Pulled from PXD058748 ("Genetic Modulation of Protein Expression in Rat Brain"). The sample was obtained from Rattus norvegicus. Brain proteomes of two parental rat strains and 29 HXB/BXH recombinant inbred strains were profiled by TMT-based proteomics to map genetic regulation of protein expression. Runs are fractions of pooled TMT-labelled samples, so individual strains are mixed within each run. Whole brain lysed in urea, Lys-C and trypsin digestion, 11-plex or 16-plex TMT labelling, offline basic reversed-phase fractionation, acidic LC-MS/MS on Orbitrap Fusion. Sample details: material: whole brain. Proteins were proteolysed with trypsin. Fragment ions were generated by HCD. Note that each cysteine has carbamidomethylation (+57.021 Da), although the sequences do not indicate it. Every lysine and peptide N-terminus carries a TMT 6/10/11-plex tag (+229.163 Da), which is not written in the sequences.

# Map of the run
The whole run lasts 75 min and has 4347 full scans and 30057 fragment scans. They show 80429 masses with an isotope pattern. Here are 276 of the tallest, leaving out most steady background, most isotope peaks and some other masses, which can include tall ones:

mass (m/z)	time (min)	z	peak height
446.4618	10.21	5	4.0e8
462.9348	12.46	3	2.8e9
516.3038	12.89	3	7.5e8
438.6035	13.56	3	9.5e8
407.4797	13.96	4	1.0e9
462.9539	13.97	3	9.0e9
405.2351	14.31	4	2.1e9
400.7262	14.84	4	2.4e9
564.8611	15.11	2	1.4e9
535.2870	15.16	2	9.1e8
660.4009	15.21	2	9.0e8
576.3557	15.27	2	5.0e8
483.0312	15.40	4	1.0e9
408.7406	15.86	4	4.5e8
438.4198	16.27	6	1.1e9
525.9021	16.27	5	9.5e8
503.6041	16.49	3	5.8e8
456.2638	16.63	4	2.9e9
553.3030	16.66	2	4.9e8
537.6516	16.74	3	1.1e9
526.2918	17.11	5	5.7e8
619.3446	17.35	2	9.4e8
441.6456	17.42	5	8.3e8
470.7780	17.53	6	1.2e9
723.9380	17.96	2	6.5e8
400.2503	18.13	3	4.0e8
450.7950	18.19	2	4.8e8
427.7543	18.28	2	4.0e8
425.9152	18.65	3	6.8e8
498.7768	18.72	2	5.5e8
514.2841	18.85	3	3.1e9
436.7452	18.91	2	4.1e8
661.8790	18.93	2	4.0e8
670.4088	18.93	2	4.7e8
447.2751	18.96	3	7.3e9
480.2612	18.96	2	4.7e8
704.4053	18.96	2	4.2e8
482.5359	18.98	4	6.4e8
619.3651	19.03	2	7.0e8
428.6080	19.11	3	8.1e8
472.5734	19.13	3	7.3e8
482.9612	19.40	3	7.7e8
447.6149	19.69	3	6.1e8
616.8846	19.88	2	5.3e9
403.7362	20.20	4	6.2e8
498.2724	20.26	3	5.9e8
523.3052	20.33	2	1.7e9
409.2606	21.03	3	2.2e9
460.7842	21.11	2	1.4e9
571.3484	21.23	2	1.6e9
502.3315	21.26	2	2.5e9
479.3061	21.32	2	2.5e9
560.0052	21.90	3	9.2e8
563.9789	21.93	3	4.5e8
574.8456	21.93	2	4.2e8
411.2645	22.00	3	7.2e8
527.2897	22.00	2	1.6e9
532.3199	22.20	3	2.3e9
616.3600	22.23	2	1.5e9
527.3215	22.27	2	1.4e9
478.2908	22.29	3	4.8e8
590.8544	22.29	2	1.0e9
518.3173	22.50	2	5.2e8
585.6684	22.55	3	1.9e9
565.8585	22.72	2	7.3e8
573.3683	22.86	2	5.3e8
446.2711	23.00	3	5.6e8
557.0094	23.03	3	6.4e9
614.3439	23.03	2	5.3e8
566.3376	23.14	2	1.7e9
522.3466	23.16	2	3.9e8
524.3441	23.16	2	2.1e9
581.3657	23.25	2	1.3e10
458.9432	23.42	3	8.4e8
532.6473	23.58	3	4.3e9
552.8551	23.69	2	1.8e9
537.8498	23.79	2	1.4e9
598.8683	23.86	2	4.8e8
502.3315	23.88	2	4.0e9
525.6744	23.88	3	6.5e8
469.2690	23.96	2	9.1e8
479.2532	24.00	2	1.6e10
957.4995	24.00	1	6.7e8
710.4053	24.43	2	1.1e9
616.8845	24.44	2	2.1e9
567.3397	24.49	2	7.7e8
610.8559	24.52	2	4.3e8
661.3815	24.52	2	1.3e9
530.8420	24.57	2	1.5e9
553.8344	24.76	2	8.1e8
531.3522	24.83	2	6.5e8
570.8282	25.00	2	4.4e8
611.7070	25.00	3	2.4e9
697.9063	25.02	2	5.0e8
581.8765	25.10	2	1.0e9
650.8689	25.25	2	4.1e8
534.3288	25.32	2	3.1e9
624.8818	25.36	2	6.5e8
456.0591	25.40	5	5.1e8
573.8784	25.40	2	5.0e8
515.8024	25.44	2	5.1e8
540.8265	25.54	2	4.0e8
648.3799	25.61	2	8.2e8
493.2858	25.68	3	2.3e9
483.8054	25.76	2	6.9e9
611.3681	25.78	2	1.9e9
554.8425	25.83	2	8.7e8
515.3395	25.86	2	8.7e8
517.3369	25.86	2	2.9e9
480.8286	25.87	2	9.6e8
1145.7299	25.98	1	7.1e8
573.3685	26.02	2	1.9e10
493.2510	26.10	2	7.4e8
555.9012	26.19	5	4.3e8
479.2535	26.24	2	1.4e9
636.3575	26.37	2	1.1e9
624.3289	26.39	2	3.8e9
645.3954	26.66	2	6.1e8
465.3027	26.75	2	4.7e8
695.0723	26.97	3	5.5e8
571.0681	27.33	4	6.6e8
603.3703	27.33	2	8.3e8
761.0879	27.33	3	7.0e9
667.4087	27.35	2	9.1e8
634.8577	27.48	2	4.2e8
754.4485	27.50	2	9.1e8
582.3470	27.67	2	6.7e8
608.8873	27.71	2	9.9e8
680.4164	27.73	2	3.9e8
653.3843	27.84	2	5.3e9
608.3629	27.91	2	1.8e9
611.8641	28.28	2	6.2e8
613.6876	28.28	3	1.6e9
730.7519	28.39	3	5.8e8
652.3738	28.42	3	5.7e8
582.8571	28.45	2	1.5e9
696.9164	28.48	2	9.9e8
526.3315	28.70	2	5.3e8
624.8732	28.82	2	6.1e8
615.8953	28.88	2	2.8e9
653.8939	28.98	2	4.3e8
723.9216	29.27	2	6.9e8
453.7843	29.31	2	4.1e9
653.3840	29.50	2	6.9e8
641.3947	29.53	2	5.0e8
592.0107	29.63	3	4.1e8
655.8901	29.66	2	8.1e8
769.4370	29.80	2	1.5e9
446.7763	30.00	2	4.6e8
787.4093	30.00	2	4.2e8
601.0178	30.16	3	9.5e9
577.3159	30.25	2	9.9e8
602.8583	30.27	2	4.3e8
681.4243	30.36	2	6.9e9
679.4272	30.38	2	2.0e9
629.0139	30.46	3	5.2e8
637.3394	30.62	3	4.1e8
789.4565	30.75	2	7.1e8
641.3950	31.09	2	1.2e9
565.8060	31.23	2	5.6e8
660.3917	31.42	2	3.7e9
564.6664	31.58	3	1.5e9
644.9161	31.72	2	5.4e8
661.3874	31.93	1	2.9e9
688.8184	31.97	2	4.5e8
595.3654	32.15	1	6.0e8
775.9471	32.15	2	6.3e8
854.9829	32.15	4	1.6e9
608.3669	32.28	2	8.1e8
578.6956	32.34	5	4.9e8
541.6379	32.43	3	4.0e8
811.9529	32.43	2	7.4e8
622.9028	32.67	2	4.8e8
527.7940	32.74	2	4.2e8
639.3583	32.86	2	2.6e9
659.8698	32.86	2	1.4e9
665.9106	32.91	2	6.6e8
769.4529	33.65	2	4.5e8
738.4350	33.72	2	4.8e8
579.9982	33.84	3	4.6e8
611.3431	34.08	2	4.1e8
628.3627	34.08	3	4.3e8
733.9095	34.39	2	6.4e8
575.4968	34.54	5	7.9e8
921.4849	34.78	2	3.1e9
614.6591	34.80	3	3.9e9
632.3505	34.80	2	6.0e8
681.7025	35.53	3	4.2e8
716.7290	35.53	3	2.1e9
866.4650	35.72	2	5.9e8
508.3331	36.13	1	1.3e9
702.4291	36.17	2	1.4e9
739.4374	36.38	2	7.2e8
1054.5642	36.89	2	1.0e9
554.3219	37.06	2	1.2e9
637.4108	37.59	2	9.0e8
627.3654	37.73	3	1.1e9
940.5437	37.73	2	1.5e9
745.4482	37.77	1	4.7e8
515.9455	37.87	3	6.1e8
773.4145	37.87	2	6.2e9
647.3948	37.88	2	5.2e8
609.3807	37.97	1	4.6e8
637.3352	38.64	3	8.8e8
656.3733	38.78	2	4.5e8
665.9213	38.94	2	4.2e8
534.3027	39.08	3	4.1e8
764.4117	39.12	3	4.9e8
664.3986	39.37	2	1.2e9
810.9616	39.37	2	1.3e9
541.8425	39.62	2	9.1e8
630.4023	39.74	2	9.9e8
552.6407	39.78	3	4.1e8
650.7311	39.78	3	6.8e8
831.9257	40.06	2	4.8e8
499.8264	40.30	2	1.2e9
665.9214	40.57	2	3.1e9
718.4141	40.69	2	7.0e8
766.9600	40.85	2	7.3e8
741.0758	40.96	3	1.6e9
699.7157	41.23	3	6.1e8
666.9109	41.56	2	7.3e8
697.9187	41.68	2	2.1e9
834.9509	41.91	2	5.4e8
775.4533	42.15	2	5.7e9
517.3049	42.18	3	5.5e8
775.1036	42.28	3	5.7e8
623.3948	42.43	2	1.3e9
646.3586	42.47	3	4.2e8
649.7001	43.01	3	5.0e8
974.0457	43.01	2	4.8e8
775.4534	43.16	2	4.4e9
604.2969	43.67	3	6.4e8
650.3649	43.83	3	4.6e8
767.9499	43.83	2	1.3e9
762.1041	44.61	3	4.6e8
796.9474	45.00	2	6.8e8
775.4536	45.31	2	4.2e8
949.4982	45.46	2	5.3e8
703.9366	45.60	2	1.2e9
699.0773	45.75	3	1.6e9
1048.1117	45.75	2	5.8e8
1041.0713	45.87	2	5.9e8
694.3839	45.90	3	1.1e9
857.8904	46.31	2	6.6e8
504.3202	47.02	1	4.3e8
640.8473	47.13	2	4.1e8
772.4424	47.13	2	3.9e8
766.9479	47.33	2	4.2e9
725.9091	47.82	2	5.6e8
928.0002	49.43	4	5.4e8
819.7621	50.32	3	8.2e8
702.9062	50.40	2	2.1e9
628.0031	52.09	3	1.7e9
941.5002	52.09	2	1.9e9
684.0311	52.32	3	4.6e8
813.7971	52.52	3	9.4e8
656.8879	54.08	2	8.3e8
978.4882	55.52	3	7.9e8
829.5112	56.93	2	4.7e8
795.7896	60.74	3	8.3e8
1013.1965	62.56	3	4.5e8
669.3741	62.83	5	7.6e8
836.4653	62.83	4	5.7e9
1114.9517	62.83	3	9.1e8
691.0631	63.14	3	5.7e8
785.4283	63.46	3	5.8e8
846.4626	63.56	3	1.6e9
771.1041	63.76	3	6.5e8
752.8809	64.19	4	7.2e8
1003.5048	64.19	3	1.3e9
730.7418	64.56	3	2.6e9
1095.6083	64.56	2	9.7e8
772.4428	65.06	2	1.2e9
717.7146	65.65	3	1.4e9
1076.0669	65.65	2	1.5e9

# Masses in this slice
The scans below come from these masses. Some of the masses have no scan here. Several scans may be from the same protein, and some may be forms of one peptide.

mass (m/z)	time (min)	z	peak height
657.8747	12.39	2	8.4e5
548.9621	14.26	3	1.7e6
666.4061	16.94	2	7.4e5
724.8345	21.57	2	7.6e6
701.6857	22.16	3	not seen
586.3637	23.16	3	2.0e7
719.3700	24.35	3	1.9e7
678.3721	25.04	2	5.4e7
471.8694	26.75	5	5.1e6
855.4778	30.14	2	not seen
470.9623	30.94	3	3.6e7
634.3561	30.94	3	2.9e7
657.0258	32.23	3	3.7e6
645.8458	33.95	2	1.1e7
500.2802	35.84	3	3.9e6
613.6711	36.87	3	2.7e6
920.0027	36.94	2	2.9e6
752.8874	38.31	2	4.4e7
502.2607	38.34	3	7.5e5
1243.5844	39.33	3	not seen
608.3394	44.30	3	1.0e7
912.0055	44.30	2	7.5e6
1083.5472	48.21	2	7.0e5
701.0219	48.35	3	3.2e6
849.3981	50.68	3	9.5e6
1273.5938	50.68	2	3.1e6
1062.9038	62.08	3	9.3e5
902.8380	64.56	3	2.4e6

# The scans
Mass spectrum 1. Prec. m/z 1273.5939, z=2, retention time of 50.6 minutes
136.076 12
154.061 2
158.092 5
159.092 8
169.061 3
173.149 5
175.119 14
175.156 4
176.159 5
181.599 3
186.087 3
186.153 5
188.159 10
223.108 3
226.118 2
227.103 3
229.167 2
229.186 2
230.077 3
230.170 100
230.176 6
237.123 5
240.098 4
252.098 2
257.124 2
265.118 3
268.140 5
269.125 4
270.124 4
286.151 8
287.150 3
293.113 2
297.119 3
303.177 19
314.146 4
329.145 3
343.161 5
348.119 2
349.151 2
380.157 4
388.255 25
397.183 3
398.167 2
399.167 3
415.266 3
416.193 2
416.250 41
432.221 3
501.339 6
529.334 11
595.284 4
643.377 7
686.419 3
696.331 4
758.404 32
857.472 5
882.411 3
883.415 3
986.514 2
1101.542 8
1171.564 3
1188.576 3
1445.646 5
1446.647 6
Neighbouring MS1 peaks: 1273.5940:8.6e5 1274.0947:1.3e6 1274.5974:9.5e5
Suggested sequence: WINDVEDSYGQQWTYEQR [confident]
Explained peaks:
| m/z | ion |
|---|---|
| 136.076 | Y immonium |
| 158.092 | y1-NH3 |
| 159.092 | W immonium |
| 175.119 | y1 |
| 186.087 | internal GQ |
| 230.077 | internal ND |
| 230.170 | whole tag |
| 237.123 | internal TY-CO |
| 257.124 | internal QQ |
| 265.118 | internal TY |
| 286.151 | y2-NH3 |
| 293.113 | internal YE |
| 303.177 | y2 |
| 314.146 | internal GQQ |
| 329.145 | internal NDV |
| 343.161 | internal IND |
| 349.151 | internal YGQ |
| 388.255 | a1 |
| 416.193 | internal QWT |
| 416.250 | b1 |
| 432.221 | y3 |
| 501.339 | a2 |
| 529.334 | b2 |
| 595.284 | y4 |
| 643.377 | b3 |
| 696.331 | y5 |
| 758.404 | b4 |
| 857.472 | b5 |
| 882.411 | y6 |
| 883.415 | y6 13C |
| 986.514 | b6 |
| 1101.542 | b7 |
| 1188.576 | b8 |
| 1445.646 | y11 |
| 1446.647 | y11 13C |

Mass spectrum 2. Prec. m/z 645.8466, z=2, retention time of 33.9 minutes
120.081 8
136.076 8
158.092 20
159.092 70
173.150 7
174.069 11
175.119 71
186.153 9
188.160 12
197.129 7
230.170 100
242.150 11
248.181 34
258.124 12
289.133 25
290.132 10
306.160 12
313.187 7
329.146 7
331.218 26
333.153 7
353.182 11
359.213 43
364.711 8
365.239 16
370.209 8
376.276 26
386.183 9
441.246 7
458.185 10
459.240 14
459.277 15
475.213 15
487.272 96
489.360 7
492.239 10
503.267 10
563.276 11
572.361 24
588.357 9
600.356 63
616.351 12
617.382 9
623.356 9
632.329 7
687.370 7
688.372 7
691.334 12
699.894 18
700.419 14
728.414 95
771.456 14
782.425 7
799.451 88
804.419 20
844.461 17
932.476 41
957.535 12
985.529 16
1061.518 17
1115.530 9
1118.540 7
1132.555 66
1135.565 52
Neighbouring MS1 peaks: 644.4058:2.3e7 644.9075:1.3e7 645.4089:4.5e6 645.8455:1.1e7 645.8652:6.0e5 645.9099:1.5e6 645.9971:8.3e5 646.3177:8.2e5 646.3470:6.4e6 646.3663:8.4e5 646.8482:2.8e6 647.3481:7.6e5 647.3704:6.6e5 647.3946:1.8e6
Suggested sequence: EQIQAWMR [confident]
Explained peaks:
| m/z | ion |
|---|---|
| 158.092 | y1-NH3 |
| 159.092 | W immonium |
| 175.119 | y1 |
| 230.170 | whole tag |
| 242.150 | internal QI |
| 258.124 | internal AW |
| 289.133 | y2-NH3 |
| 306.160 | y2 |
| 313.187 | internal IQA |
| 331.218 | a1 |
| 359.213 | b1 |
| 370.209 | internal QIQ |
| 386.183 | internal QAW |
| 441.246 | internal QIQA |
| 459.277 | a2 |
| 475.213 | y3-NH3 |
| 487.272 | b2 |
| 492.239 | y3 |
| 563.276 | y4 |
| 572.361 | a3 |
| 600.356 | b3 |
| 691.334 | y5 |
| 700.419 | a4 |
| 728.414 | b4 |
| 771.456 | a5 |
| 782.425 | b5-NH3 |
| 799.451 | b5 |
| 804.419 | y6 |
| 932.476 | y7 |
| 957.535 | a6 |
| 985.529 | b6 |

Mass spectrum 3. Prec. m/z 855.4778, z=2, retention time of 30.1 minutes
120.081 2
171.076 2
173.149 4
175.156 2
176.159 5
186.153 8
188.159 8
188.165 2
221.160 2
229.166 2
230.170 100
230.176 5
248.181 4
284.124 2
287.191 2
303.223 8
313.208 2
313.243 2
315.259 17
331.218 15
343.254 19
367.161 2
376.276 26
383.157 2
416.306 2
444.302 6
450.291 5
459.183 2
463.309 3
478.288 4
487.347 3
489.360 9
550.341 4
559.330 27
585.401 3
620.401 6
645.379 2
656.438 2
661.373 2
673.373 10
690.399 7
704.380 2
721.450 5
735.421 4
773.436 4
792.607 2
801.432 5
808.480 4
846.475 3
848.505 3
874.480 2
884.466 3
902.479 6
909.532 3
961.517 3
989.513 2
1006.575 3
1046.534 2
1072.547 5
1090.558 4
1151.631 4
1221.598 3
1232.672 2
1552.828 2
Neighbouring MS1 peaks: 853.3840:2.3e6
Suggested sequence: LTDNQTSTMIK [confident]
Explained peaks:
| m/z | ion |
|---|---|
| 230.170 | whole tag |
| 315.259 | a1 |
| 343.254 | b1 |
| 376.276 | y1 |
| 416.306 | a2 |
| 444.302 | b2 |
| 459.183 | internal TDNQ |
| 489.360 | y2 |
| 559.330 | b3 |
| 620.401 | y3 |
| 645.379 | a4 |
| 673.373 | b4 |
| 721.450 | y4 |
| 773.436 | a5 |
| 801.432 | b5 |
| 808.480 | y5 |
| 846.475 | precursor-H2O(2+) |
| 874.480 | a6 |
| 884.466 | b6-H2O |
| 902.479 | b6 |
| 909.532 | y6 |
| 961.517 | a7 |
| 989.513 | b7 |
| 1072.547 | b8-H2O |
| 1090.558 | b8 |
| 1151.631 | y8 |
| 1221.598 | b9 |

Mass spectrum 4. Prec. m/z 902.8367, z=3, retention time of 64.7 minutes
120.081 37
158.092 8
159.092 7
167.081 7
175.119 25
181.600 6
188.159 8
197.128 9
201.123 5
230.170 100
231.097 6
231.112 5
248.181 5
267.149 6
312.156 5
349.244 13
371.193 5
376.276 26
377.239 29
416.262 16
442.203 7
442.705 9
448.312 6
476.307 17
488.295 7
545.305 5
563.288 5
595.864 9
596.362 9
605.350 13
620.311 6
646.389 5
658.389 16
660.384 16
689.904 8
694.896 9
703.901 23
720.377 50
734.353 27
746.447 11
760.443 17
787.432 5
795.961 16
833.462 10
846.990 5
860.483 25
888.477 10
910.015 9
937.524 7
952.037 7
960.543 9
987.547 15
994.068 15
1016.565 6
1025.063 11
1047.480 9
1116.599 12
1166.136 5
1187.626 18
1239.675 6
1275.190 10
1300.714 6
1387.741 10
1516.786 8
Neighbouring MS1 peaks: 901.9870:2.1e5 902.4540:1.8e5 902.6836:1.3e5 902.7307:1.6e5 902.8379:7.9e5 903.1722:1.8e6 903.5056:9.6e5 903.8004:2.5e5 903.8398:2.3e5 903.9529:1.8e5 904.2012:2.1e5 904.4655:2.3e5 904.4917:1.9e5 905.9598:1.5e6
Suggested sequence: FVEDLKESIAEVTELEQIR [confident]
Explained peaks:
| m/z | ion |
|---|---|
| 120.081 | F immonium |
| 158.092 | y1-NH3 |
| 175.119 | y1 |
| 201.123 | internal SI |
| 230.170 | whole tag |
| 231.097 | internal TE |
| 349.244 | a1 |
| 371.193 | internal LEQ |
| 377.239 | b1 |
| 416.262 | y3 |
| 448.312 | a2 |
| 476.307 | b2 |
| 545.305 | y4 |
| 595.864 | b6(2+) |
| 596.362 | b6(2+) 13C |
| 605.350 | b3 |
| 658.389 | y5 |
| 660.384 | b7(2+) |
| 694.896 | b8-H2O(2+) |
| 703.901 | b8(2+) |
| 720.377 | b4 |
| 760.443 | b9(2+) |
| 787.432 | y6 |
| 795.961 | b10(2+) |
| 833.462 | b5 |
| 860.483 | b11(2+) |
| 888.477 | y7 |
| 910.015 | b12(2+) |
| 937.524 | y14(2+) |
| 960.543 | b13(2+) |
| 987.547 | y8 |
| 994.068 | y15(2+) |
| 1025.063 | b14(2+) |
| 1116.599 | y9 |
| 1187.626 | y10 |
| 1300.714 | y11 |
| 1387.741 | y12 |
| 1516.786 | y13 |

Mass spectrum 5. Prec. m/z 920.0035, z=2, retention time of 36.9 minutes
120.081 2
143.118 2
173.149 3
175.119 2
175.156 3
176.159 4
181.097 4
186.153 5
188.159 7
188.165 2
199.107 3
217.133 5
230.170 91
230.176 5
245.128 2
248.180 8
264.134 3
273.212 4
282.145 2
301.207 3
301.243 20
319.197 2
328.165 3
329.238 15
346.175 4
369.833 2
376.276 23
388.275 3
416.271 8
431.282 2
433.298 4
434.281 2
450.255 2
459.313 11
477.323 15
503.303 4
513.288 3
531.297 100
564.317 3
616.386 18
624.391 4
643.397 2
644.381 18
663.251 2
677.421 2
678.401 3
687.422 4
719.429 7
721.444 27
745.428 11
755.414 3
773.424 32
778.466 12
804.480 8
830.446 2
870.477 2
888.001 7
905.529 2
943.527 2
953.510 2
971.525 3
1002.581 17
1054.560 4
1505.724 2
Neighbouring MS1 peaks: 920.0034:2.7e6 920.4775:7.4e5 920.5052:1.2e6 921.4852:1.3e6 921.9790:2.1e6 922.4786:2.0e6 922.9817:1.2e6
Suggested sequence: VSDIEPTM[Oxidation]PFTK [confident]
Explained peaks:
| m/z | ion |
|---|---|
| 120.081 | F immonium |
| 181.097 | internal PT-H2O |
| 199.107 | internal PT |
| 217.133 | internal PF-CO |
| 230.170 | whole tag |
| 245.128 | internal PF |
| 301.243 | a1 |
| 328.165 | internal PFT-H2O |
| 329.238 | b1 |
| 346.175 | internal PFT |
| 376.276 | y1 |
| 388.275 | a2 |
| 416.271 | b2 |
| 459.313 | y2-H2O |
| 477.323 | y2 |
| 503.303 | a3 |
| 513.288 | b3-H2O |
| 531.297 | b3 |
| 616.386 | a4 |
| 624.391 | y3 |
| 644.381 | b4 |
| 721.444 | y4 |
| 745.428 | a5 |
| 755.414 | b5-H2O |
| 773.424 | b5 |
| 804.480 | y5-CH4SO |
| 870.477 | b6 |
| 888.001 | precursor-CH4SO(2+) |
| 905.529 | y6-CH4SO |
| 943.527 | a7 |
| 953.510 | b7-H2O |
| 971.525 | b7 |
| 1002.581 | y7-CH4SO |
| 1054.560 | b8-CH4SO |

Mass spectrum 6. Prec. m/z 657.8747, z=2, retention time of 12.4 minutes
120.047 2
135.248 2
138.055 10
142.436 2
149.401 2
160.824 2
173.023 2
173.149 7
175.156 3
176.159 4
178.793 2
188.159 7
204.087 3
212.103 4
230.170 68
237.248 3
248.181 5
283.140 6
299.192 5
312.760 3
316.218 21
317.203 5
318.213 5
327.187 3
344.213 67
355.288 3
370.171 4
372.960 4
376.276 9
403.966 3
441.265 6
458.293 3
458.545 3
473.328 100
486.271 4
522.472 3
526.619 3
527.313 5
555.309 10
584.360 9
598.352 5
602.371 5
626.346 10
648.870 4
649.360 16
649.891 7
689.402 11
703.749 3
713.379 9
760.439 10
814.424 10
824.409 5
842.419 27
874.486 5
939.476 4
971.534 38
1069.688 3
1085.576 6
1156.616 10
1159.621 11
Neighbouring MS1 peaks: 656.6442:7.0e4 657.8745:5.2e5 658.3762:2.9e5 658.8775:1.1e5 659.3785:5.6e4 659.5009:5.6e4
Suggested sequence: NPNASEPK [confident]
Explained peaks:
| m/z | ion |
|---|---|
| 212.103 | internal PN |
| 230.170 | whole tag |
| 283.140 | internal PNA |
| 316.218 | a1 |
| 344.213 | b1 |
| 370.171 | internal PNAS |
| 376.276 | y1 |
| 441.265 | b2 |
| 473.328 | y2 |
| 486.271 | y7(2+) |
| 527.313 | a3 |
| 555.309 | b3 |
| 584.360 | y3-H2O |
| 598.352 | a4 |
| 602.371 | y3 |
| 626.346 | b4 |
| 648.870 | precursor-H2O(2+) |
| 649.360 | precursor-NH3(2+) |
| 689.402 | y4 |
| 713.379 | b5 |
| 760.439 | y5 |
| 814.424 | a6 |
| 824.409 | b6-H2O |
| 842.419 | b6 |
| 874.486 | y6 |
| 939.476 | b7 |
| 971.534 | y7 |

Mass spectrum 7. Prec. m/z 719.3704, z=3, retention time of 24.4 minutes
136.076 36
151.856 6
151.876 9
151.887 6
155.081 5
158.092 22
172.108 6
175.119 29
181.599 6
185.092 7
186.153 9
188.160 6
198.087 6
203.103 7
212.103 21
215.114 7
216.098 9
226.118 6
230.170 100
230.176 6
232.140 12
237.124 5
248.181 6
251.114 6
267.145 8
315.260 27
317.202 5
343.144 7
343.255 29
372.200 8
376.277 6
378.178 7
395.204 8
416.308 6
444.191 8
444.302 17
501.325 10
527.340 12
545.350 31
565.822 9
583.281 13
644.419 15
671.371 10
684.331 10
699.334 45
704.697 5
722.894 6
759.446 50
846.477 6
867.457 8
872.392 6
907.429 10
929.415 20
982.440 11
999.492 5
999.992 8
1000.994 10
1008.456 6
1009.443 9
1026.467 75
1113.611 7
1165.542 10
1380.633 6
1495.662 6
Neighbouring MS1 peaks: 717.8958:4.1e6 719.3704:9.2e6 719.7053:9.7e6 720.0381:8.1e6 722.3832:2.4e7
Suggested sequence: LTTVDSQRPGGMTSTYGR [confident]
Explained peaks:
| m/z | ion |
|---|---|
| 136.076 | Y immonium |
| 155.081 | internal PG |
| 158.092 | y1-NH3 |
| 175.119 | y1 |
| 185.092 | internal TT-H2O |
| 198.087 | internal SQ-H2O |
| 203.103 | internal TT |
| 212.103 | internal PGG |
| 215.114 | y2-NH3 |
| 216.098 | internal SQ |
| 230.170 | whole tag |
| 232.140 | y2 |
| 315.260 | a1 |
| 343.144 | internal PGGM |
| 343.255 | b1 |
| 372.200 | internal SQR |
| 378.178 | y3-NH3 |
| 395.204 | y3 |
| 416.308 | a2 |
| 444.191 | internal PGGMT |
| 444.302 | b2 |
| 527.340 | b3-H2O |
| 545.350 | b3 |
| 565.822 | b8(2+) |
| 583.281 | y5 |
| 644.419 | b4 |
| 671.371 | b11(2+) |
| 684.331 | y6 |
| 699.334 | y13(2+) |
| 759.446 | b5 |
| 846.477 | b6 |
| 872.392 | y8 |
| 907.429 | y17(2+) |
| 929.415 | y9 |
| 1008.456 | y10-H2O |
| 1009.443 | y10-NH3 |
| 1026.467 | y10 |
| 1113.611 | b8-NH3 |
| 1165.542 | y11-NH3 |
| 1380.633 | y13-NH3 |
| 1495.662 | y14-NH3 |

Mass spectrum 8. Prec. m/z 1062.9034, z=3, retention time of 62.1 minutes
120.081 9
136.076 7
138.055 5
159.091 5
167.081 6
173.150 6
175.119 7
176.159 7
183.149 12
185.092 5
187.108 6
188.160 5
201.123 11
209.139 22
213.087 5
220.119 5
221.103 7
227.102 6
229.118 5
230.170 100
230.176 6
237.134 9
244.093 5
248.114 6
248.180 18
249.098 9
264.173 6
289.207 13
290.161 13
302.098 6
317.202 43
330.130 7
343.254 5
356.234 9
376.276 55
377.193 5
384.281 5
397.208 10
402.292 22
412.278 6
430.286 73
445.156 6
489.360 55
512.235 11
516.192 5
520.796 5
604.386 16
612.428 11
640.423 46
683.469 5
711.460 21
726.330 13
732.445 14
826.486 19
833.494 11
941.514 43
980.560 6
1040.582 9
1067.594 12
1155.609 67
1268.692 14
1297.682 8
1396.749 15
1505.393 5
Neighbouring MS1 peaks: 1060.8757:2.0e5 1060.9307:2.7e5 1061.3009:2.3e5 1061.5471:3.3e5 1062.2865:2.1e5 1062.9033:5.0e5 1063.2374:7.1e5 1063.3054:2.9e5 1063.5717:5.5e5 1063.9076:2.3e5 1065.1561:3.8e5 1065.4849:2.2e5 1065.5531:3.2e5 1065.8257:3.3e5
Suggested sequence: SLPLADDVDLQHVASVTESFTGADLK [confident]
Explained peaks:
| m/z | ion |
|---|---|
| 120.081 | F immonium |
| 187.108 | internal SV |
| 201.123 | internal VT |
| 209.139 | internal HV-CO |
| 229.118 | internal DL |
| 230.170 | whole tag |
| 237.134 | internal HV |
| 244.093 | internal GAD |
| 289.207 | a1 |
| 302.098 | internal ADD |
| 317.202 | b1 |
| 330.130 | internal DDV |
| 376.276 | y1 |
| 397.208 | internal PLAD |
| 402.292 | a2 |
| 412.278 | b2-H2O |
| 430.286 | b2 |
| 445.156 | internal DDVD |
| 489.360 | y2 |
| 512.235 | internal PLADD |
| 604.386 | y3 |
| 612.428 | a4 |
| 640.423 | b4 |
| 683.469 | a5 |
| 711.460 | b5 |
| 732.445 | y5 |
| 826.486 | b6 |
| 833.494 | y6 |
| 941.514 | b7 |
| 980.560 | y7 |
| 1040.582 | b8 |
| 1067.594 | y8 |
| 1155.609 | b9 |
| 1268.692 | b10 |
| 1297.682 | y10 |
| 1396.749 | b11 |

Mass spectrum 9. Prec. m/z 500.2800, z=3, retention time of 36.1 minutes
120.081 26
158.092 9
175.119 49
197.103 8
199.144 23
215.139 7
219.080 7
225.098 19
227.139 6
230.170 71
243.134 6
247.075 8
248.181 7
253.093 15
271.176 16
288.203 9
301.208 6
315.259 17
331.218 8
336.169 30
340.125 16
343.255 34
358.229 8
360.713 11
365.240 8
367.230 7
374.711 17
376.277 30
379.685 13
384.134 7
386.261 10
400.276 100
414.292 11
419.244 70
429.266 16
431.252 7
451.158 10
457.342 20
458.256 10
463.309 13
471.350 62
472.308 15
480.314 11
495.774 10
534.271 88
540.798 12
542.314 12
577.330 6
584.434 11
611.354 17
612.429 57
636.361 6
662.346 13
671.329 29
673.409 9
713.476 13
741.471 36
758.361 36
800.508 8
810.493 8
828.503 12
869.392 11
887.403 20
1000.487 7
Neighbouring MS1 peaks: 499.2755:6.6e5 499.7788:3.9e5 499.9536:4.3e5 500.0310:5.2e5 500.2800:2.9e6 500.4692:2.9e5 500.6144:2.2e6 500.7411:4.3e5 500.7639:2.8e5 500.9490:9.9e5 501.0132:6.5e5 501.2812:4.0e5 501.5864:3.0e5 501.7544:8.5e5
Suggested sequence: LGVLESHDMLR [confident]
Explained peaks:
| m/z | ion |
|---|---|
| 158.092 | y1-NH3 |
| 175.119 | y1 |
| 197.103 | internal SH-CO |
| 215.139 | internal LE-CO |
| 219.080 | internal DM-CO |
| 225.098 | internal SH |
| 230.170 | whole tag |
| 243.134 | internal LE |
| 247.075 | internal DM |
| 253.093 | internal HD |
| 271.176 | y2-NH3 |
| 288.203 | y2 |
| 315.259 | a1 |
| 336.169 | y5(2+) |
| 340.125 | internal SHD |
| 343.255 | b1 |
| 379.685 | y6(2+) |
| 384.134 | internal HDM |
| 400.276 | b2 |
| 419.244 | y3 |
| 471.350 | a3 |
| 534.271 | y4 |
| 540.798 | b8(2+) |
| 584.434 | a4 |
| 612.429 | b4 |
| 671.329 | y5 |
| 713.476 | a5 |
| 741.471 | b5 |
| 758.361 | y6 |
| 800.508 | a6 |
| 810.493 | b6-H2O |
| 828.503 | b6 |
| 869.392 | y7-H2O |
| 887.403 | y7 |
| 1000.487 | y8 |

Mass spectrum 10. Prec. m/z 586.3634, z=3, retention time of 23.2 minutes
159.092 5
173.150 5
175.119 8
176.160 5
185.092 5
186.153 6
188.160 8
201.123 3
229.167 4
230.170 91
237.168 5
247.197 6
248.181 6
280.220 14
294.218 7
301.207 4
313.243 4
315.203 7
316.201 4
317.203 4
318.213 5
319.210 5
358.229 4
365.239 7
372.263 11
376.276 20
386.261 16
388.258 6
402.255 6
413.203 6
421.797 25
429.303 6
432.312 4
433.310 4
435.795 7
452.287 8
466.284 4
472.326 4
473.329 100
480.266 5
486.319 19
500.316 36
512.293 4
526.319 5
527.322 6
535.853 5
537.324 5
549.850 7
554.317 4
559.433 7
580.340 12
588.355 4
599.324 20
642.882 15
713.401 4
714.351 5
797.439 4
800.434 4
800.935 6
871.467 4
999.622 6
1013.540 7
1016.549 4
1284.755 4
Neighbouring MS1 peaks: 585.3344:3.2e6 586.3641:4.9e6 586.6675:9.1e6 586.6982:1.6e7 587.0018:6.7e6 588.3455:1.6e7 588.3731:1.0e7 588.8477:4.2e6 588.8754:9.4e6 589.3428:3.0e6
Suggested sequence: KPSVEVADPK [confident]
Explained peaks:
| m/z | ion |
|---|---|
| 230.170 | whole tag |
| 237.168 | y2(2+) |
| 294.218 | b1(2+) |
| 376.276 | y1 |
| 386.261 | b3(2+) |
| 413.203 | internal PSVE |
| 435.795 | b4(2+) |
| 473.329 | y2 |
| 500.316 | b5(2+) |
| 549.850 | b6(2+) |
| 559.433 | a1 |
| 588.355 | y3 |
| 642.882 | b8(2+) |
| 999.622 | b5 |
| 1284.755 | b8 |

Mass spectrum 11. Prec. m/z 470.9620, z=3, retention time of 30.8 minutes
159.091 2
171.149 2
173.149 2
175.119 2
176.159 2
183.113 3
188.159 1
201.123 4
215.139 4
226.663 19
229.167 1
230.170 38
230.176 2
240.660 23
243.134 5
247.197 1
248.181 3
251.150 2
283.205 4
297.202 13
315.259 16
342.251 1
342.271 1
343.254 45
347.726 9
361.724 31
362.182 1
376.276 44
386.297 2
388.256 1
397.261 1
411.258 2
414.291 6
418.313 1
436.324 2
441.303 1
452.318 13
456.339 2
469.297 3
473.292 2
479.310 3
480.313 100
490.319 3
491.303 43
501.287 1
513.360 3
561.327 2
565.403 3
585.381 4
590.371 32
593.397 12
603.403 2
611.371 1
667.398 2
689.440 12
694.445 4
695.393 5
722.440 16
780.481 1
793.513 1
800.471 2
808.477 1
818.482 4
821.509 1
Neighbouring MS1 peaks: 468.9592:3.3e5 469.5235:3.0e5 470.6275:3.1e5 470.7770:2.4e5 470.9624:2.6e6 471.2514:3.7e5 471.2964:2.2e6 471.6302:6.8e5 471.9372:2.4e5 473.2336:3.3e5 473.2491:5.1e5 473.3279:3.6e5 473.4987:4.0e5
Suggested sequence: IHLEVVDK [confident]
Explained peaks:
| m/z | ion |
|---|---|
| 215.139 | internal LE-CO |
| 230.170 | whole tag |
| 240.660 | b2(2+) |
| 243.134 | internal LE |
| 251.150 | internal HL |
| 297.202 | b3(2+) |
| 315.259 | a1 |
| 343.254 | b1 |
| 361.724 | b4(2+) |
| 376.276 | y1 |
| 411.258 | b5(2+) |
| 452.318 | a2 |
| 473.292 | y2-H2O |
| 480.313 | b2 |
| 491.303 | y2 |
| 565.403 | a3 |
| 590.371 | y3 |
| 593.397 | b3 |
| 689.440 | y4 |
| 694.445 | a4 |
| 722.440 | b4 |
| 793.513 | a5 |
| 800.471 | y5-H2O |
| 818.482 | y5 |
| 821.509 | b5 |

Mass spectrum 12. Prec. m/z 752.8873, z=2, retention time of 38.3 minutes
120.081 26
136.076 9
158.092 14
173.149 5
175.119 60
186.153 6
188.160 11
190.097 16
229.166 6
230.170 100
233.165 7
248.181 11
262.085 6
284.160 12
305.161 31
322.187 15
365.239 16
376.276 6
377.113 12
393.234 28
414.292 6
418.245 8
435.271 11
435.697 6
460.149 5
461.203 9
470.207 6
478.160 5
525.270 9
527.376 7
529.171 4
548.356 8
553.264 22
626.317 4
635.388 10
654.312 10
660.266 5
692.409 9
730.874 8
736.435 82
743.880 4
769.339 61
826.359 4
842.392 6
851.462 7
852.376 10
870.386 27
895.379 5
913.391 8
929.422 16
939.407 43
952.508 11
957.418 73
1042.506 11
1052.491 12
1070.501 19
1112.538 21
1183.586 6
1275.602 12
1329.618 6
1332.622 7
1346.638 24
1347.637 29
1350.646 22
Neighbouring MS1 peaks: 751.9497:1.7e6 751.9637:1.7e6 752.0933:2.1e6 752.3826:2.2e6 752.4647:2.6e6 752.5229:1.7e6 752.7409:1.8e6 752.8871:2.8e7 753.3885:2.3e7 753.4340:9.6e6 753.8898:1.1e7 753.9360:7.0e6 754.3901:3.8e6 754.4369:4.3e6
Suggested sequence: YCTDTSIIFR [confident]
Explained peaks:
| m/z | ion |
|---|---|
| 120.081 | F immonium |
| 136.076 | Y immonium |
| 158.092 | y1-NH3 |
| 175.119 | y1 |
| 230.170 | whole tag |
| 262.085 | internal CT |
| 305.161 | y2-NH3 |
| 322.187 | y2 |
| 365.239 | a1 |
| 377.113 | internal CTD |
| 393.234 | b1 |
| 418.245 | y3-NH3 |
| 435.271 | y3 |
| 478.160 | internal CTDT |
| 525.270 | a2 |
| 548.356 | y4 |
| 553.264 | b2 |
| 626.317 | a3 |
| 635.388 | y5 |
| 654.312 | b3 |
| 736.435 | y6 |
| 743.880 | precursor-H2O(2+) |
| 769.339 | b4 |
| 842.392 | a5 |
| 851.462 | y7 |
| 852.376 | b5-H2O |
| 870.386 | b5 |
| 929.422 | a6 |
| 939.407 | b6-H2O |
| 952.508 | y8 |
| 957.418 | b6 |
| 1042.506 | a7 |
| 1052.491 | b7-H2O |
| 1070.501 | b7 |
| 1112.538 | y9 |
| 1183.586 | b8 |

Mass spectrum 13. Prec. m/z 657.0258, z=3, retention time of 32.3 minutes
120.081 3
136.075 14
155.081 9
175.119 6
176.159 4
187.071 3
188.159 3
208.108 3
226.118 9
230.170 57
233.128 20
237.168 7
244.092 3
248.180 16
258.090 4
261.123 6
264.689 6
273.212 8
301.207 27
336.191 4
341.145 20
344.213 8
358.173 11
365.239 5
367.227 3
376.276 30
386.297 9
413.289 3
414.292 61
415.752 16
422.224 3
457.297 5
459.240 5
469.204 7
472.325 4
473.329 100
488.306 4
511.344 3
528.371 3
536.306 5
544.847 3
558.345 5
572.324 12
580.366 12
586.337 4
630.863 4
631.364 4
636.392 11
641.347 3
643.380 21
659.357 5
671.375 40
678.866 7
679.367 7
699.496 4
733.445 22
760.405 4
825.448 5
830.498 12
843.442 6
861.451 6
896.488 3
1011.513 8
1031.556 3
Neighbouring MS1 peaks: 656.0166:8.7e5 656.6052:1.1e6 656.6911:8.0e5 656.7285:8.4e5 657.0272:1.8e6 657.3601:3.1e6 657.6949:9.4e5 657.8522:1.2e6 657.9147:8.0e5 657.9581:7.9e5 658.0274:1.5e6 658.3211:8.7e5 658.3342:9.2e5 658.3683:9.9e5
Suggested sequence: ALPCPGADQPPYPK [confident]
Explained peaks:
| m/z | ion |
|---|---|
| 136.075 | Y immonium |
| 155.081 | internal PG |
| 187.071 | internal AD |
| 226.118 | internal QP |
| 230.170 | whole tag |
| 233.128 | internal PY-CO |
| 237.168 | y2(2+) |
| 244.092 | internal DQ |
| 258.090 | internal PC |
| 261.123 | internal PY |
| 273.212 | a1 |
| 301.207 | b1 |
| 341.145 | internal DQP |
| 358.173 | internal PPY |
| 367.227 | y4(2+) |
| 376.276 | y1 |
| 386.297 | a2 |
| 414.292 | b2 |
| 415.752 | y5(2+) |
| 469.204 | internal PGADQ |
| 473.329 | y2 |
| 511.344 | b3 |
| 636.392 | y3 |
| 643.380 | a4 |
| 671.375 | b4 |
| 733.445 | y4 |
| 825.448 | b6 |
| 830.498 | y5 |
| 896.488 | b7 |
| 1011.513 | b8 |

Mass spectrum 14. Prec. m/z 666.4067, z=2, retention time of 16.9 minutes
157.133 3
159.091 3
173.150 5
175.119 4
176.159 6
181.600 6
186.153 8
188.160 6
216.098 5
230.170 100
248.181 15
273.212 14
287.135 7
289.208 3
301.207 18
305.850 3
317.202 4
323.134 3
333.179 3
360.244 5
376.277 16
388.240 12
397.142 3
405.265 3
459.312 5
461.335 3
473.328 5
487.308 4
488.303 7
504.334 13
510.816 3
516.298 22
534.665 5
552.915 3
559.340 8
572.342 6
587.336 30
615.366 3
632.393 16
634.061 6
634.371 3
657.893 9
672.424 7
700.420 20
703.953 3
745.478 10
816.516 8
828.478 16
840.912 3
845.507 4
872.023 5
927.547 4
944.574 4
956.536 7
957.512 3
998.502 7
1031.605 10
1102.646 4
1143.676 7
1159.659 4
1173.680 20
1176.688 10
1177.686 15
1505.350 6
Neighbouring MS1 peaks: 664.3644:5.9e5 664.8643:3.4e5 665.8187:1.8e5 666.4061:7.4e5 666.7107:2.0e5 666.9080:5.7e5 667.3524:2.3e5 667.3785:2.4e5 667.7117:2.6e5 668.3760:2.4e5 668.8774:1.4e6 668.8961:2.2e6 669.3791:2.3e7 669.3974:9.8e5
Suggested sequence: ASQALQQK [confident]
Explained peaks:
| m/z | ion |
|---|---|
| 216.098 | internal SQ |
| 230.170 | whole tag |
| 273.212 | a1 |
| 287.135 | internal SQA |
| 301.207 | b1 |
| 360.244 | a2 |
| 376.277 | y1 |
| 388.240 | b2 |
| 487.308 | y2-NH3 |
| 488.303 | a3 |
| 504.334 | y2 |
| 516.298 | b3 |
| 559.340 | a4 |
| 587.336 | b4 |
| 615.366 | y3-NH3 |
| 632.393 | y3 |
| 657.893 | precursor-NH3(2+) |
| 672.424 | a5 |
| 700.420 | b5 |
| 745.478 | y4 |
| 816.516 | y5 |
| 828.478 | b6 |
| 927.547 | y6-NH3 |
| 944.574 | y6 |
| 956.536 | b7 |
| 1031.605 | y7 |

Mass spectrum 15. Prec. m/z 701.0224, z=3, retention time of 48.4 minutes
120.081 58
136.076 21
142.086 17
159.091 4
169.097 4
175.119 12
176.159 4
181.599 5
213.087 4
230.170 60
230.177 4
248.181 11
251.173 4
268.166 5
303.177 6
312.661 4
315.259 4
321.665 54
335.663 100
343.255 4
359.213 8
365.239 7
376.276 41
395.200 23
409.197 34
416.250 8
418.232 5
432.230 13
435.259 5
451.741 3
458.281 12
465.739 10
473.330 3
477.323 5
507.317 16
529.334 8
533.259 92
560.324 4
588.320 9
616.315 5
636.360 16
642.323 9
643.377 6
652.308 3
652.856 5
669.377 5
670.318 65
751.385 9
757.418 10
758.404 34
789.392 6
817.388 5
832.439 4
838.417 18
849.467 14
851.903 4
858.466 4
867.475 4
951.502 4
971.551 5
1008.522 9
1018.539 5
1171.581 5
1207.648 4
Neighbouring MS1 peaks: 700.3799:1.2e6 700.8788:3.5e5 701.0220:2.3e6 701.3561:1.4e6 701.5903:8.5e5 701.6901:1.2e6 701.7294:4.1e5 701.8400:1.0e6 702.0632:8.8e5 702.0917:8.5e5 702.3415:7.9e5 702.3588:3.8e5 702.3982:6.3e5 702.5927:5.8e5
Suggested sequence: GMDHFLYGLSDEMK [confident]
Explained peaks:
| m/z | ion |
|---|---|
| 120.081 | F immonium |
| 136.076 | Y immonium |
| 230.170 | whole tag |
| 335.663 | b4(2+) |
| 376.276 | y1 |
| 409.197 | b5(2+) |
| 418.232 | b2 |
| 465.739 | b6(2+) |
| 507.317 | y2 |
| 533.259 | b3 |
| 636.360 | y3 |
| 642.323 | a4 |
| 652.308 | b4-H2O |
| 670.318 | b4 |
| 751.385 | y4 |
| 789.392 | a5 |
| 817.388 | b5 |
| 838.417 | y5 |
| 951.502 | y6 |
| 1008.522 | y7 |
| 1171.581 | y8 |

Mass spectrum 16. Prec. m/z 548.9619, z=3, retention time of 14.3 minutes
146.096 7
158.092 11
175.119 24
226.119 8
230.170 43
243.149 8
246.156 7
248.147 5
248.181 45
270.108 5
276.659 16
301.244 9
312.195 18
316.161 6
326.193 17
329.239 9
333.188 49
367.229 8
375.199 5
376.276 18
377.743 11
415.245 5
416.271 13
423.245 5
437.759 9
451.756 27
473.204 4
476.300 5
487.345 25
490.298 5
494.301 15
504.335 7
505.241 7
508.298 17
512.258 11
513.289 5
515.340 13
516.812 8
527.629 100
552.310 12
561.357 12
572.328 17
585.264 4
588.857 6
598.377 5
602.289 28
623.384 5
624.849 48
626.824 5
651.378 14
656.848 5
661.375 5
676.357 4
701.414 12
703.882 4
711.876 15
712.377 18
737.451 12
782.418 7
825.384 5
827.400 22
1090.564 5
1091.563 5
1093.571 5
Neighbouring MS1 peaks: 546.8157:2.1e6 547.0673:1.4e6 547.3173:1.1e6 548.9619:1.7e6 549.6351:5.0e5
Suggested sequence: VSVM[Oxidation]RPQPGDTGR [confident]
Explained peaks:
| m/z | ion |
|---|---|
| 158.092 | y1-NH3 |
| 175.119 | y1 |
| 230.170 | whole tag |
| 270.108 | internal PGD |
| 301.244 | a1 |
| 316.161 | y3-NH3 |
| 329.239 | b1 |
| 333.188 | y3 |
| 416.271 | b2 |
| 487.345 | a3 |
| 505.241 | y5 |
| 513.289 | b7-H2O(2+) |
| 515.340 | b3 |
| 527.629 | precursor-CH4SO(3+) |
| 585.264 | y6-NH3 |
| 598.377 | b4-CH4SO |
| 602.289 | y6 |
| 656.848 | b10(2+) |
| 827.400 | y8 |

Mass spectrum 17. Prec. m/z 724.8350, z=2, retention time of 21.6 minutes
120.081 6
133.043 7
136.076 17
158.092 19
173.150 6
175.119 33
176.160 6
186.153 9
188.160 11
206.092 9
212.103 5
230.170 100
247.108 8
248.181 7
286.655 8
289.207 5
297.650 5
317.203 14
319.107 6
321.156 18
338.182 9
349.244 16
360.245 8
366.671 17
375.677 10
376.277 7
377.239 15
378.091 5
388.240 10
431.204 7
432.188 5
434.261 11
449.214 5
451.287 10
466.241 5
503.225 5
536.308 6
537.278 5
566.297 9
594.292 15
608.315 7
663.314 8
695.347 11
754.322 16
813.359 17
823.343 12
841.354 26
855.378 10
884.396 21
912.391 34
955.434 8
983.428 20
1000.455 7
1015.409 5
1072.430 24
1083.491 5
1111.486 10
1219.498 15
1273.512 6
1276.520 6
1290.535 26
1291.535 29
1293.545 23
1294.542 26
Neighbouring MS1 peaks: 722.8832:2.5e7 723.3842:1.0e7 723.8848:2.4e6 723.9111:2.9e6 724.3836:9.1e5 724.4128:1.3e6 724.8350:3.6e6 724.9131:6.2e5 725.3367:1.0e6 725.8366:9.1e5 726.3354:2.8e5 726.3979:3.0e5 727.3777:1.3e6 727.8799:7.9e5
Suggested sequence: FGCCSAAQYR [confident]
Explained peaks:
| m/z | ion |
|---|---|
| 120.081 | F immonium |
| 133.043 | C(cam) immonium |
| 136.076 | Y immonium |
| 158.092 | y1-NH3 |
| 175.119 | y1 |
| 230.170 | whole tag |
| 319.107 | internal CSA |
| 321.156 | y2-NH3 |
| 338.182 | y2 |
| 349.244 | a1 |
| 377.239 | b1 |
| 378.091 | internal GCC |
| 434.261 | b2 |
| 449.214 | y3-NH3 |
| 466.241 | y3 |
| 537.278 | y4 |
| 566.297 | a3 |
| 594.292 | b3 |
| 608.315 | y5 |
| 695.347 | y6 |
| 754.322 | b4 |
| 813.359 | a5 |
| 823.343 | b5-H2O |
| 841.354 | b5 |
| 855.378 | y7 |
| 884.396 | a6 |
| 912.391 | b6 |
| 955.434 | a7 |
| 983.428 | b7 |
| 1015.409 | y8 |
| 1072.430 | y9 |
| 1083.491 | a8 |
| 1111.486 | b8 |

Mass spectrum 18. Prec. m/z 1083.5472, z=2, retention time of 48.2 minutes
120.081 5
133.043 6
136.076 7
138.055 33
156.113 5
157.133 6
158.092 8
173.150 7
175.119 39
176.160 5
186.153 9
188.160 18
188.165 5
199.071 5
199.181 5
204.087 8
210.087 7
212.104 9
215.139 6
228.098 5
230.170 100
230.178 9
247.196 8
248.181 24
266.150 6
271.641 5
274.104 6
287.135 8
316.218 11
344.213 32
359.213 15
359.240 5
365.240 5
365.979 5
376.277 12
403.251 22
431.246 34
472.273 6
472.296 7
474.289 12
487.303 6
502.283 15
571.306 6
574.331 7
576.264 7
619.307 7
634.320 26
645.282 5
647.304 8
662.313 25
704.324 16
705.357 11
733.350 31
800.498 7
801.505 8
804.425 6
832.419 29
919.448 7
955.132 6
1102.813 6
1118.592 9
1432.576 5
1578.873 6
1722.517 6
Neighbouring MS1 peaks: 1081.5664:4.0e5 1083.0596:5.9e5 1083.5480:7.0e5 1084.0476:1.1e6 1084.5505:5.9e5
Suggested sequence: NSACAVSEGCTLLSQALR [confident]
Explained peaks:
| m/z | ion |
|---|---|
| 133.043 | C(cam) immonium |
| 158.092 | y1-NH3 |
| 175.119 | y1 |
| 230.170 | whole tag |
| 274.104 | internal SEG |
| 287.135 | internal SQA |
| 316.218 | a1 |
| 344.213 | b1 |
| 359.240 | y3 |
| 403.251 | a2 |
| 431.246 | b2 |
| 474.289 | a3 |
| 487.303 | y4 |
| 502.283 | b3 |
| 574.331 | y5 |
| 634.320 | a4 |
| 645.282 | b4-NH3 |
| 662.313 | b4 |
| 705.357 | a5 |
| 733.350 | b5 |
| 800.498 | y7 |
| 804.425 | a6 |
| 832.419 | b6 |
| 919.448 | b7 |
| 1118.592 | y10 |

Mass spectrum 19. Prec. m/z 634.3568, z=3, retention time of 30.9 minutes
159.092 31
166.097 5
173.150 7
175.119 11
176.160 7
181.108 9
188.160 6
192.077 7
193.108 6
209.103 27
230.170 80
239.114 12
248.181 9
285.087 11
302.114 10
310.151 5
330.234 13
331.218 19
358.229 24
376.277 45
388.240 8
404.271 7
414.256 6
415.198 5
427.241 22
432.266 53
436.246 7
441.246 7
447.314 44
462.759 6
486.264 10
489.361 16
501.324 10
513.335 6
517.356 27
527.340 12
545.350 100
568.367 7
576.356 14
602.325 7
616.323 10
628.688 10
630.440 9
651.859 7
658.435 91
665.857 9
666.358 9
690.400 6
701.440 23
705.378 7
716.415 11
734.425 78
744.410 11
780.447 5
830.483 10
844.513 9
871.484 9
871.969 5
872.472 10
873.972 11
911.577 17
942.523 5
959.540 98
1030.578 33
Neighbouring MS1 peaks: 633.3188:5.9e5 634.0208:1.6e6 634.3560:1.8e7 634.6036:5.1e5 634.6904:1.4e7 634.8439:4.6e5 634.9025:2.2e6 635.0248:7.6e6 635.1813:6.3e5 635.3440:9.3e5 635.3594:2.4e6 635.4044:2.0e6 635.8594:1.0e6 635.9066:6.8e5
Suggested sequence: TTIIWDAHTGEAK [confident]
Explained peaks:
| m/z | ion |
|---|---|
| 159.092 | W immonium |
| 181.108 | internal AH-CO |
| 209.103 | internal AH |
| 230.170 | whole tag |
| 239.114 | internal HT |
| 302.114 | internal WD |
| 310.151 | internal AHT |
| 331.218 | b1 |
| 376.277 | y1 |
| 404.271 | a2 |
| 414.256 | b2-H2O |
| 415.198 | internal IWD |
| 427.241 | y6-H2O(2+) |
| 432.266 | b2 |
| 436.246 | y6(2+) |
| 447.314 | y2 |
| 462.759 | y7-H2O(2+) |
| 517.356 | a3 |
| 527.340 | b3-H2O |
| 545.350 | b3 |
| 576.356 | y3 |
| 630.440 | a4 |
| 658.435 | b4 |
| 716.415 | y5-H2O |
| 734.425 | y5 |
| 844.513 | b5 |
| 871.484 | y6 |
| 942.523 | y7 |
| 959.540 | b6 |
| 1030.578 | b7 |

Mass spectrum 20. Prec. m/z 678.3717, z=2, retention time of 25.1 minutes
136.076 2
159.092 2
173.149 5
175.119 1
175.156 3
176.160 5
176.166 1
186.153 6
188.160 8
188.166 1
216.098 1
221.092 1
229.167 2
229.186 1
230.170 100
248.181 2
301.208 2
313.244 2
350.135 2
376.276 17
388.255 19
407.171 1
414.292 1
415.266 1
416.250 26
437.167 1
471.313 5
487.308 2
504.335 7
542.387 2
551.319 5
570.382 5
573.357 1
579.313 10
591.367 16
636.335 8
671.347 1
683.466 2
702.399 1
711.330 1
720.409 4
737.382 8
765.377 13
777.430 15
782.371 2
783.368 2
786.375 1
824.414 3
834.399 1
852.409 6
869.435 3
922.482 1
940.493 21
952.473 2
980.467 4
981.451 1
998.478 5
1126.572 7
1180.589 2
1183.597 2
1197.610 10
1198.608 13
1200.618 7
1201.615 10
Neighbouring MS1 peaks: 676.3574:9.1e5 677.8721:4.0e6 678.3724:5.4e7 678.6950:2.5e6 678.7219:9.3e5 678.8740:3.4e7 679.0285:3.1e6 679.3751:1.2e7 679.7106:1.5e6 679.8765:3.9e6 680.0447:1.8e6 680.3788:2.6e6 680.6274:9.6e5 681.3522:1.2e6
Suggested sequence: WYGESQK [confident]
Explained peaks:
| m/z | ion |
|---|---|
| 136.076 | Y immonium |
| 159.092 | W immonium |
| 216.098 | internal SQ |
| 221.092 | internal YG |
| 230.170 | whole tag |
| 350.135 | internal YGE |
| 376.276 | y1 |
| 388.255 | a1 |
| 416.250 | b1 |
| 437.167 | internal YGES |
| 487.308 | y2-NH3 |
| 504.335 | y2 |
| 551.319 | a2 |
| 573.357 | y3-H2O |
| 579.313 | b2 |
| 591.367 | y3 |
| 636.335 | b3 |
| 702.399 | y4-H2O |
| 720.409 | y4 |
| 737.382 | a4 |
| 765.377 | b4 |
| 777.430 | y5 |
| 824.414 | a5 |
| 834.399 | b5-H2O |
| 852.409 | b5 |
| 922.482 | y6-H2O |
| 940.493 | y6 |
| 952.473 | a6 |
| 980.467 | b6 |

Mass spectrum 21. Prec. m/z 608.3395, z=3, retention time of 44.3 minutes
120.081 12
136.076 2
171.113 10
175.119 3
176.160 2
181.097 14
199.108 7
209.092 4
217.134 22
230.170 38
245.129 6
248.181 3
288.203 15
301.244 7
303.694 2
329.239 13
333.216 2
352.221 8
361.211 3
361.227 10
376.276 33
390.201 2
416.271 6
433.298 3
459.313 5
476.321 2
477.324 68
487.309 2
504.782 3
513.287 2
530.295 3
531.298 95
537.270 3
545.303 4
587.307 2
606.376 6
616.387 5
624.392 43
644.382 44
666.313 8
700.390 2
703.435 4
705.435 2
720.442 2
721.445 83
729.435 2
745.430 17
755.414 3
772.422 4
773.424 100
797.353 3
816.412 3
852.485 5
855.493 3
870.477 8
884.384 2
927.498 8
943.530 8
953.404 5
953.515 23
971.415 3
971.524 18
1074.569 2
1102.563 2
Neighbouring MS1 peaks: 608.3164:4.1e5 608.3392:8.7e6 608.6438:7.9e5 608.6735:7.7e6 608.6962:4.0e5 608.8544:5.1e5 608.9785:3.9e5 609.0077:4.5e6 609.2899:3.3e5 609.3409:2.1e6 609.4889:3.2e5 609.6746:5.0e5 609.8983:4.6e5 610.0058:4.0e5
Against scan 5, the neutral mass is about 16.00 Da lighter. Shared peaks include scan 5's b4, b5, b6, b7, y1, y2, y3 and y4.
Suggested sequence: VSDIEPTMPFTK [confident]
Explained peaks:
| m/z | ion |
|---|---|
| 120.081 | F immonium |
| 171.113 | internal PT-CO |
| 181.097 | internal PT-H2O |
| 199.108 | internal PT |
| 217.134 | internal PF-CO |
| 230.170 | whole tag |
| 245.129 | internal PF |
| 301.244 | a1 |
| 303.694 | y3-H2O(2+) |
| 329.239 | b1 |
| 352.221 | y4-H2O(2+) |
| 361.227 | y4(2+) |
| 376.276 | y1 |
| 416.271 | b2 |
| 459.313 | y2-H2O |
| 477.324 | y2 |
| 513.287 | b3-H2O |
| 531.298 | b3 |
| 606.376 | y3-H2O |
| 616.387 | a4 |
| 624.392 | y3 |
| 644.382 | b4 |
| 703.435 | y4-H2O |
| 721.445 | y4 |
| 745.430 | a5 |
| 755.414 | b5-H2O |
| 773.424 | b5 |
| 852.485 | y5 |
| 870.477 | b6 |
| 943.530 | a7 |
| 971.524 | b7 |
| 1074.569 | a8 |
| 1102.563 | b8 |

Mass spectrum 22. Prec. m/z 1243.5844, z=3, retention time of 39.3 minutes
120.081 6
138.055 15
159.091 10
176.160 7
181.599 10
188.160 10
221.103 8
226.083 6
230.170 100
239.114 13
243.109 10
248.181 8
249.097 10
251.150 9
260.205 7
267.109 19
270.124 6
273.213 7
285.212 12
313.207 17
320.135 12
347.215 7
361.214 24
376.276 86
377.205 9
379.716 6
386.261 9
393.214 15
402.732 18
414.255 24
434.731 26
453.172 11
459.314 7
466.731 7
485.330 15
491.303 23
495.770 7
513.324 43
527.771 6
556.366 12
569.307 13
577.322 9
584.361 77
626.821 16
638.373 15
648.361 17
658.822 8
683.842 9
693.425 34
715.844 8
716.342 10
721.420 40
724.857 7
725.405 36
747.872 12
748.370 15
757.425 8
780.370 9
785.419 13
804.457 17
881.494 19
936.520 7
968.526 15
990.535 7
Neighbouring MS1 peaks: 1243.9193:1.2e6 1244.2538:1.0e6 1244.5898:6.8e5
Suggested sequence: M[Oxidation]TVAHM[Oxidation]WFDNQIHEADTTENQSGVSFDK [fairly confident]
Explained peaks:
| m/z | ion |
|---|---|
| 120.081 | F immonium |
| 159.091 | W immonium |
| 230.170 | whole tag |
| 376.276 | y1 |
| 377.205 | b1 |
| 393.214 | b5(2+) |
| 414.255 | b2-CH4SO |
| 453.172 | internal HEAD |
| 466.731 | b6(2+) |
| 491.303 | y2 |
| 513.324 | b3-CH4SO |
| 577.322 | b3 |
| 584.361 | b4-CH4SO |
| 638.373 | y3 |
| 648.361 | b4 |
| 721.420 | b5-CH4SO |
| 725.405 | y4 |
| 757.425 | a5 |
| 785.419 | b5 |
| 881.494 | y6 |
| 968.526 | y7 |

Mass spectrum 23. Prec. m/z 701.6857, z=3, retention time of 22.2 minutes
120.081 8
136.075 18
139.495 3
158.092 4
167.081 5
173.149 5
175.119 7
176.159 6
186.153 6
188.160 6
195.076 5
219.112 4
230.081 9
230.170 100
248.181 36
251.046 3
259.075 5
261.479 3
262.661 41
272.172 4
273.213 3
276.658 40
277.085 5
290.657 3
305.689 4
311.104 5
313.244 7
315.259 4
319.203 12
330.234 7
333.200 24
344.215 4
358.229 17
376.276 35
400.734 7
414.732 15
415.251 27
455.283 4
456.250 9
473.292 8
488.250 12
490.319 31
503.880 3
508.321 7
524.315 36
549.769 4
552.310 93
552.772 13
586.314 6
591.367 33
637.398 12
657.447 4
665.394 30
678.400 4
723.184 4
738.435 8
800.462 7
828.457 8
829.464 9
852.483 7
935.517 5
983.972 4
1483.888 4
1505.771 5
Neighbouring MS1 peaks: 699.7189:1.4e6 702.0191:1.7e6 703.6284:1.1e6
Suggested sequence: QGHIYM[Oxidation]EM[Oxidation]NFTNK [confident]
Explained peaks:
| m/z | ion |
|---|---|
| 120.081 | F immonium |
| 136.075 | Y immonium |
| 230.170 | whole tag |
| 259.075 | internal M[Oxidation]E-H2O |
| 276.658 | b3(2+) |
| 277.085 | internal M[Oxidation]E |
| 311.104 | internal YM[Oxidation] |
| 330.234 | a1 |
| 333.200 | b4(2+) |
| 358.229 | b1 |
| 376.276 | y1 |
| 414.732 | b5(2+) |
| 415.251 | b2 |
| 473.292 | y2-NH3 |
| 488.250 | b6(2+) |
| 490.319 | y2 |
| 524.315 | a3 |
| 552.310 | b3 |
| 552.772 | b7(2+) |
| 591.367 | y3 |
| 637.398 | a4 |
| 665.394 | b4 |
| 738.435 | y4 |
| 800.462 | a5 |
| 828.457 | b5 |
| 852.483 | y5 |
| 935.517 | y6-CH4SO |

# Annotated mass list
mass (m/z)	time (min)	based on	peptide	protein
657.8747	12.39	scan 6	NPNASEPK	Atp1a1
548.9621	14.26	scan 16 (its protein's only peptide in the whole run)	VSVM[Oxidation]RPQPGDTGR	Antxr1 (rests on one peptide)
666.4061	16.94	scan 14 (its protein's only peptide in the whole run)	ASQALQQK	Sestd1 (rests on one peptide)
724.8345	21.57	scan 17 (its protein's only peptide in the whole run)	FGCCSAAQYR	Daglb (rests on one peptide)
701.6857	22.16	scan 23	QGHIYM[Oxidation]EM[Oxidation]NFTNK	Ap2b1
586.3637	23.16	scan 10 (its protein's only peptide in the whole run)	KPSVEVADPK	Gabrg1 (rests on one peptide)
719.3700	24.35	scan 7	LTTVDSQRPGGMTSTYGR	Supt5h
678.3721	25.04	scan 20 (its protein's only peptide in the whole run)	WYGESQK	Atad1 (rests on one peptide)
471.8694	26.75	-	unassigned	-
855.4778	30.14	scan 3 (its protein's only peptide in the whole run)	LTDNQTSTMIK	Ago1 (rests on one peptide)
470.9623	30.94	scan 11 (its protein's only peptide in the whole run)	IHLEVVDK	Scn1b (rests on one peptide)
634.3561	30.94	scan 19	TTIIWDAHTGEAK	Tbl1xr1
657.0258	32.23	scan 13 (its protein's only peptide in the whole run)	ALPCPGADQPPYPK	G protein-coupled receptor 123 (Predicted), isoform CRA_b (A6HXC4) (rests on one peptide)
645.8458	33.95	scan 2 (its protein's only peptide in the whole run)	EQIQAWMR	Ube4b (rests on one peptide)
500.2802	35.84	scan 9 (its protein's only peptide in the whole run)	LGVLESHDMLR	Ube3b (rests on one peptide)
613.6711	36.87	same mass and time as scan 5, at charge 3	VSDIEPTM[Oxidation]PFTK	Pitrm1
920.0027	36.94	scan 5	VSDIEPTM[Oxidation]PFTK	Pitrm1
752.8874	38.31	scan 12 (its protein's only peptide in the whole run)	YCTDTSIIFR	Pepd (rests on one peptide)
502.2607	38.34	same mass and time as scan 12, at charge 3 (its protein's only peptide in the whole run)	YCTDTSIIFR	Pepd (rests on one peptide)
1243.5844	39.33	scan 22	M[Oxidation]TVAHM[Oxidation]WFDNQIHEADTTENQSGVSFDK	Atp1a1
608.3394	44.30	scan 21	VSDIEPTMPFTK	Pitrm1
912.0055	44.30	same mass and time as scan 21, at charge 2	VSDIEPTMPFTK	Pitrm1
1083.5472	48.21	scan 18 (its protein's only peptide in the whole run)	NSACAVSEGCTLLSQALR	Tlnrd1 (rests on one peptide)
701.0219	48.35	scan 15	GMDHFLYGLSDEMK	Pitrm1
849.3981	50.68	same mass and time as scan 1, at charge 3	WINDVEDSYGQQWTYEQR	Atp1a1
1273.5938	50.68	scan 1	WINDVEDSYGQQWTYEQR	Atp1a1
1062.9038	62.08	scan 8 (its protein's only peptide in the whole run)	SLPLADDVDLQHVASVTESFTGADLK	Pex1 (rests on one peptide)
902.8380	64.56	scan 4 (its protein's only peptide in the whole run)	FVEDLKESIAEVTELEQIR	Iqsec3 (rests on one peptide)

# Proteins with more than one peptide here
- Scans 1, 6 and 22: 3 peptides of Sodium/potassium-transporting ATPase subunit alpha-1 (Atp1a1, P06685). These scans cover residues 386-413, 495-502 and 894-911 of its 1023 residues.
- Scans 5, 15 and 21: 2 peptides of Presequence protease, mitochondrial (Pitrm1, A0A0G2K6D5). These scans cover residues 561-572 and 971-984 of its 1035 residues.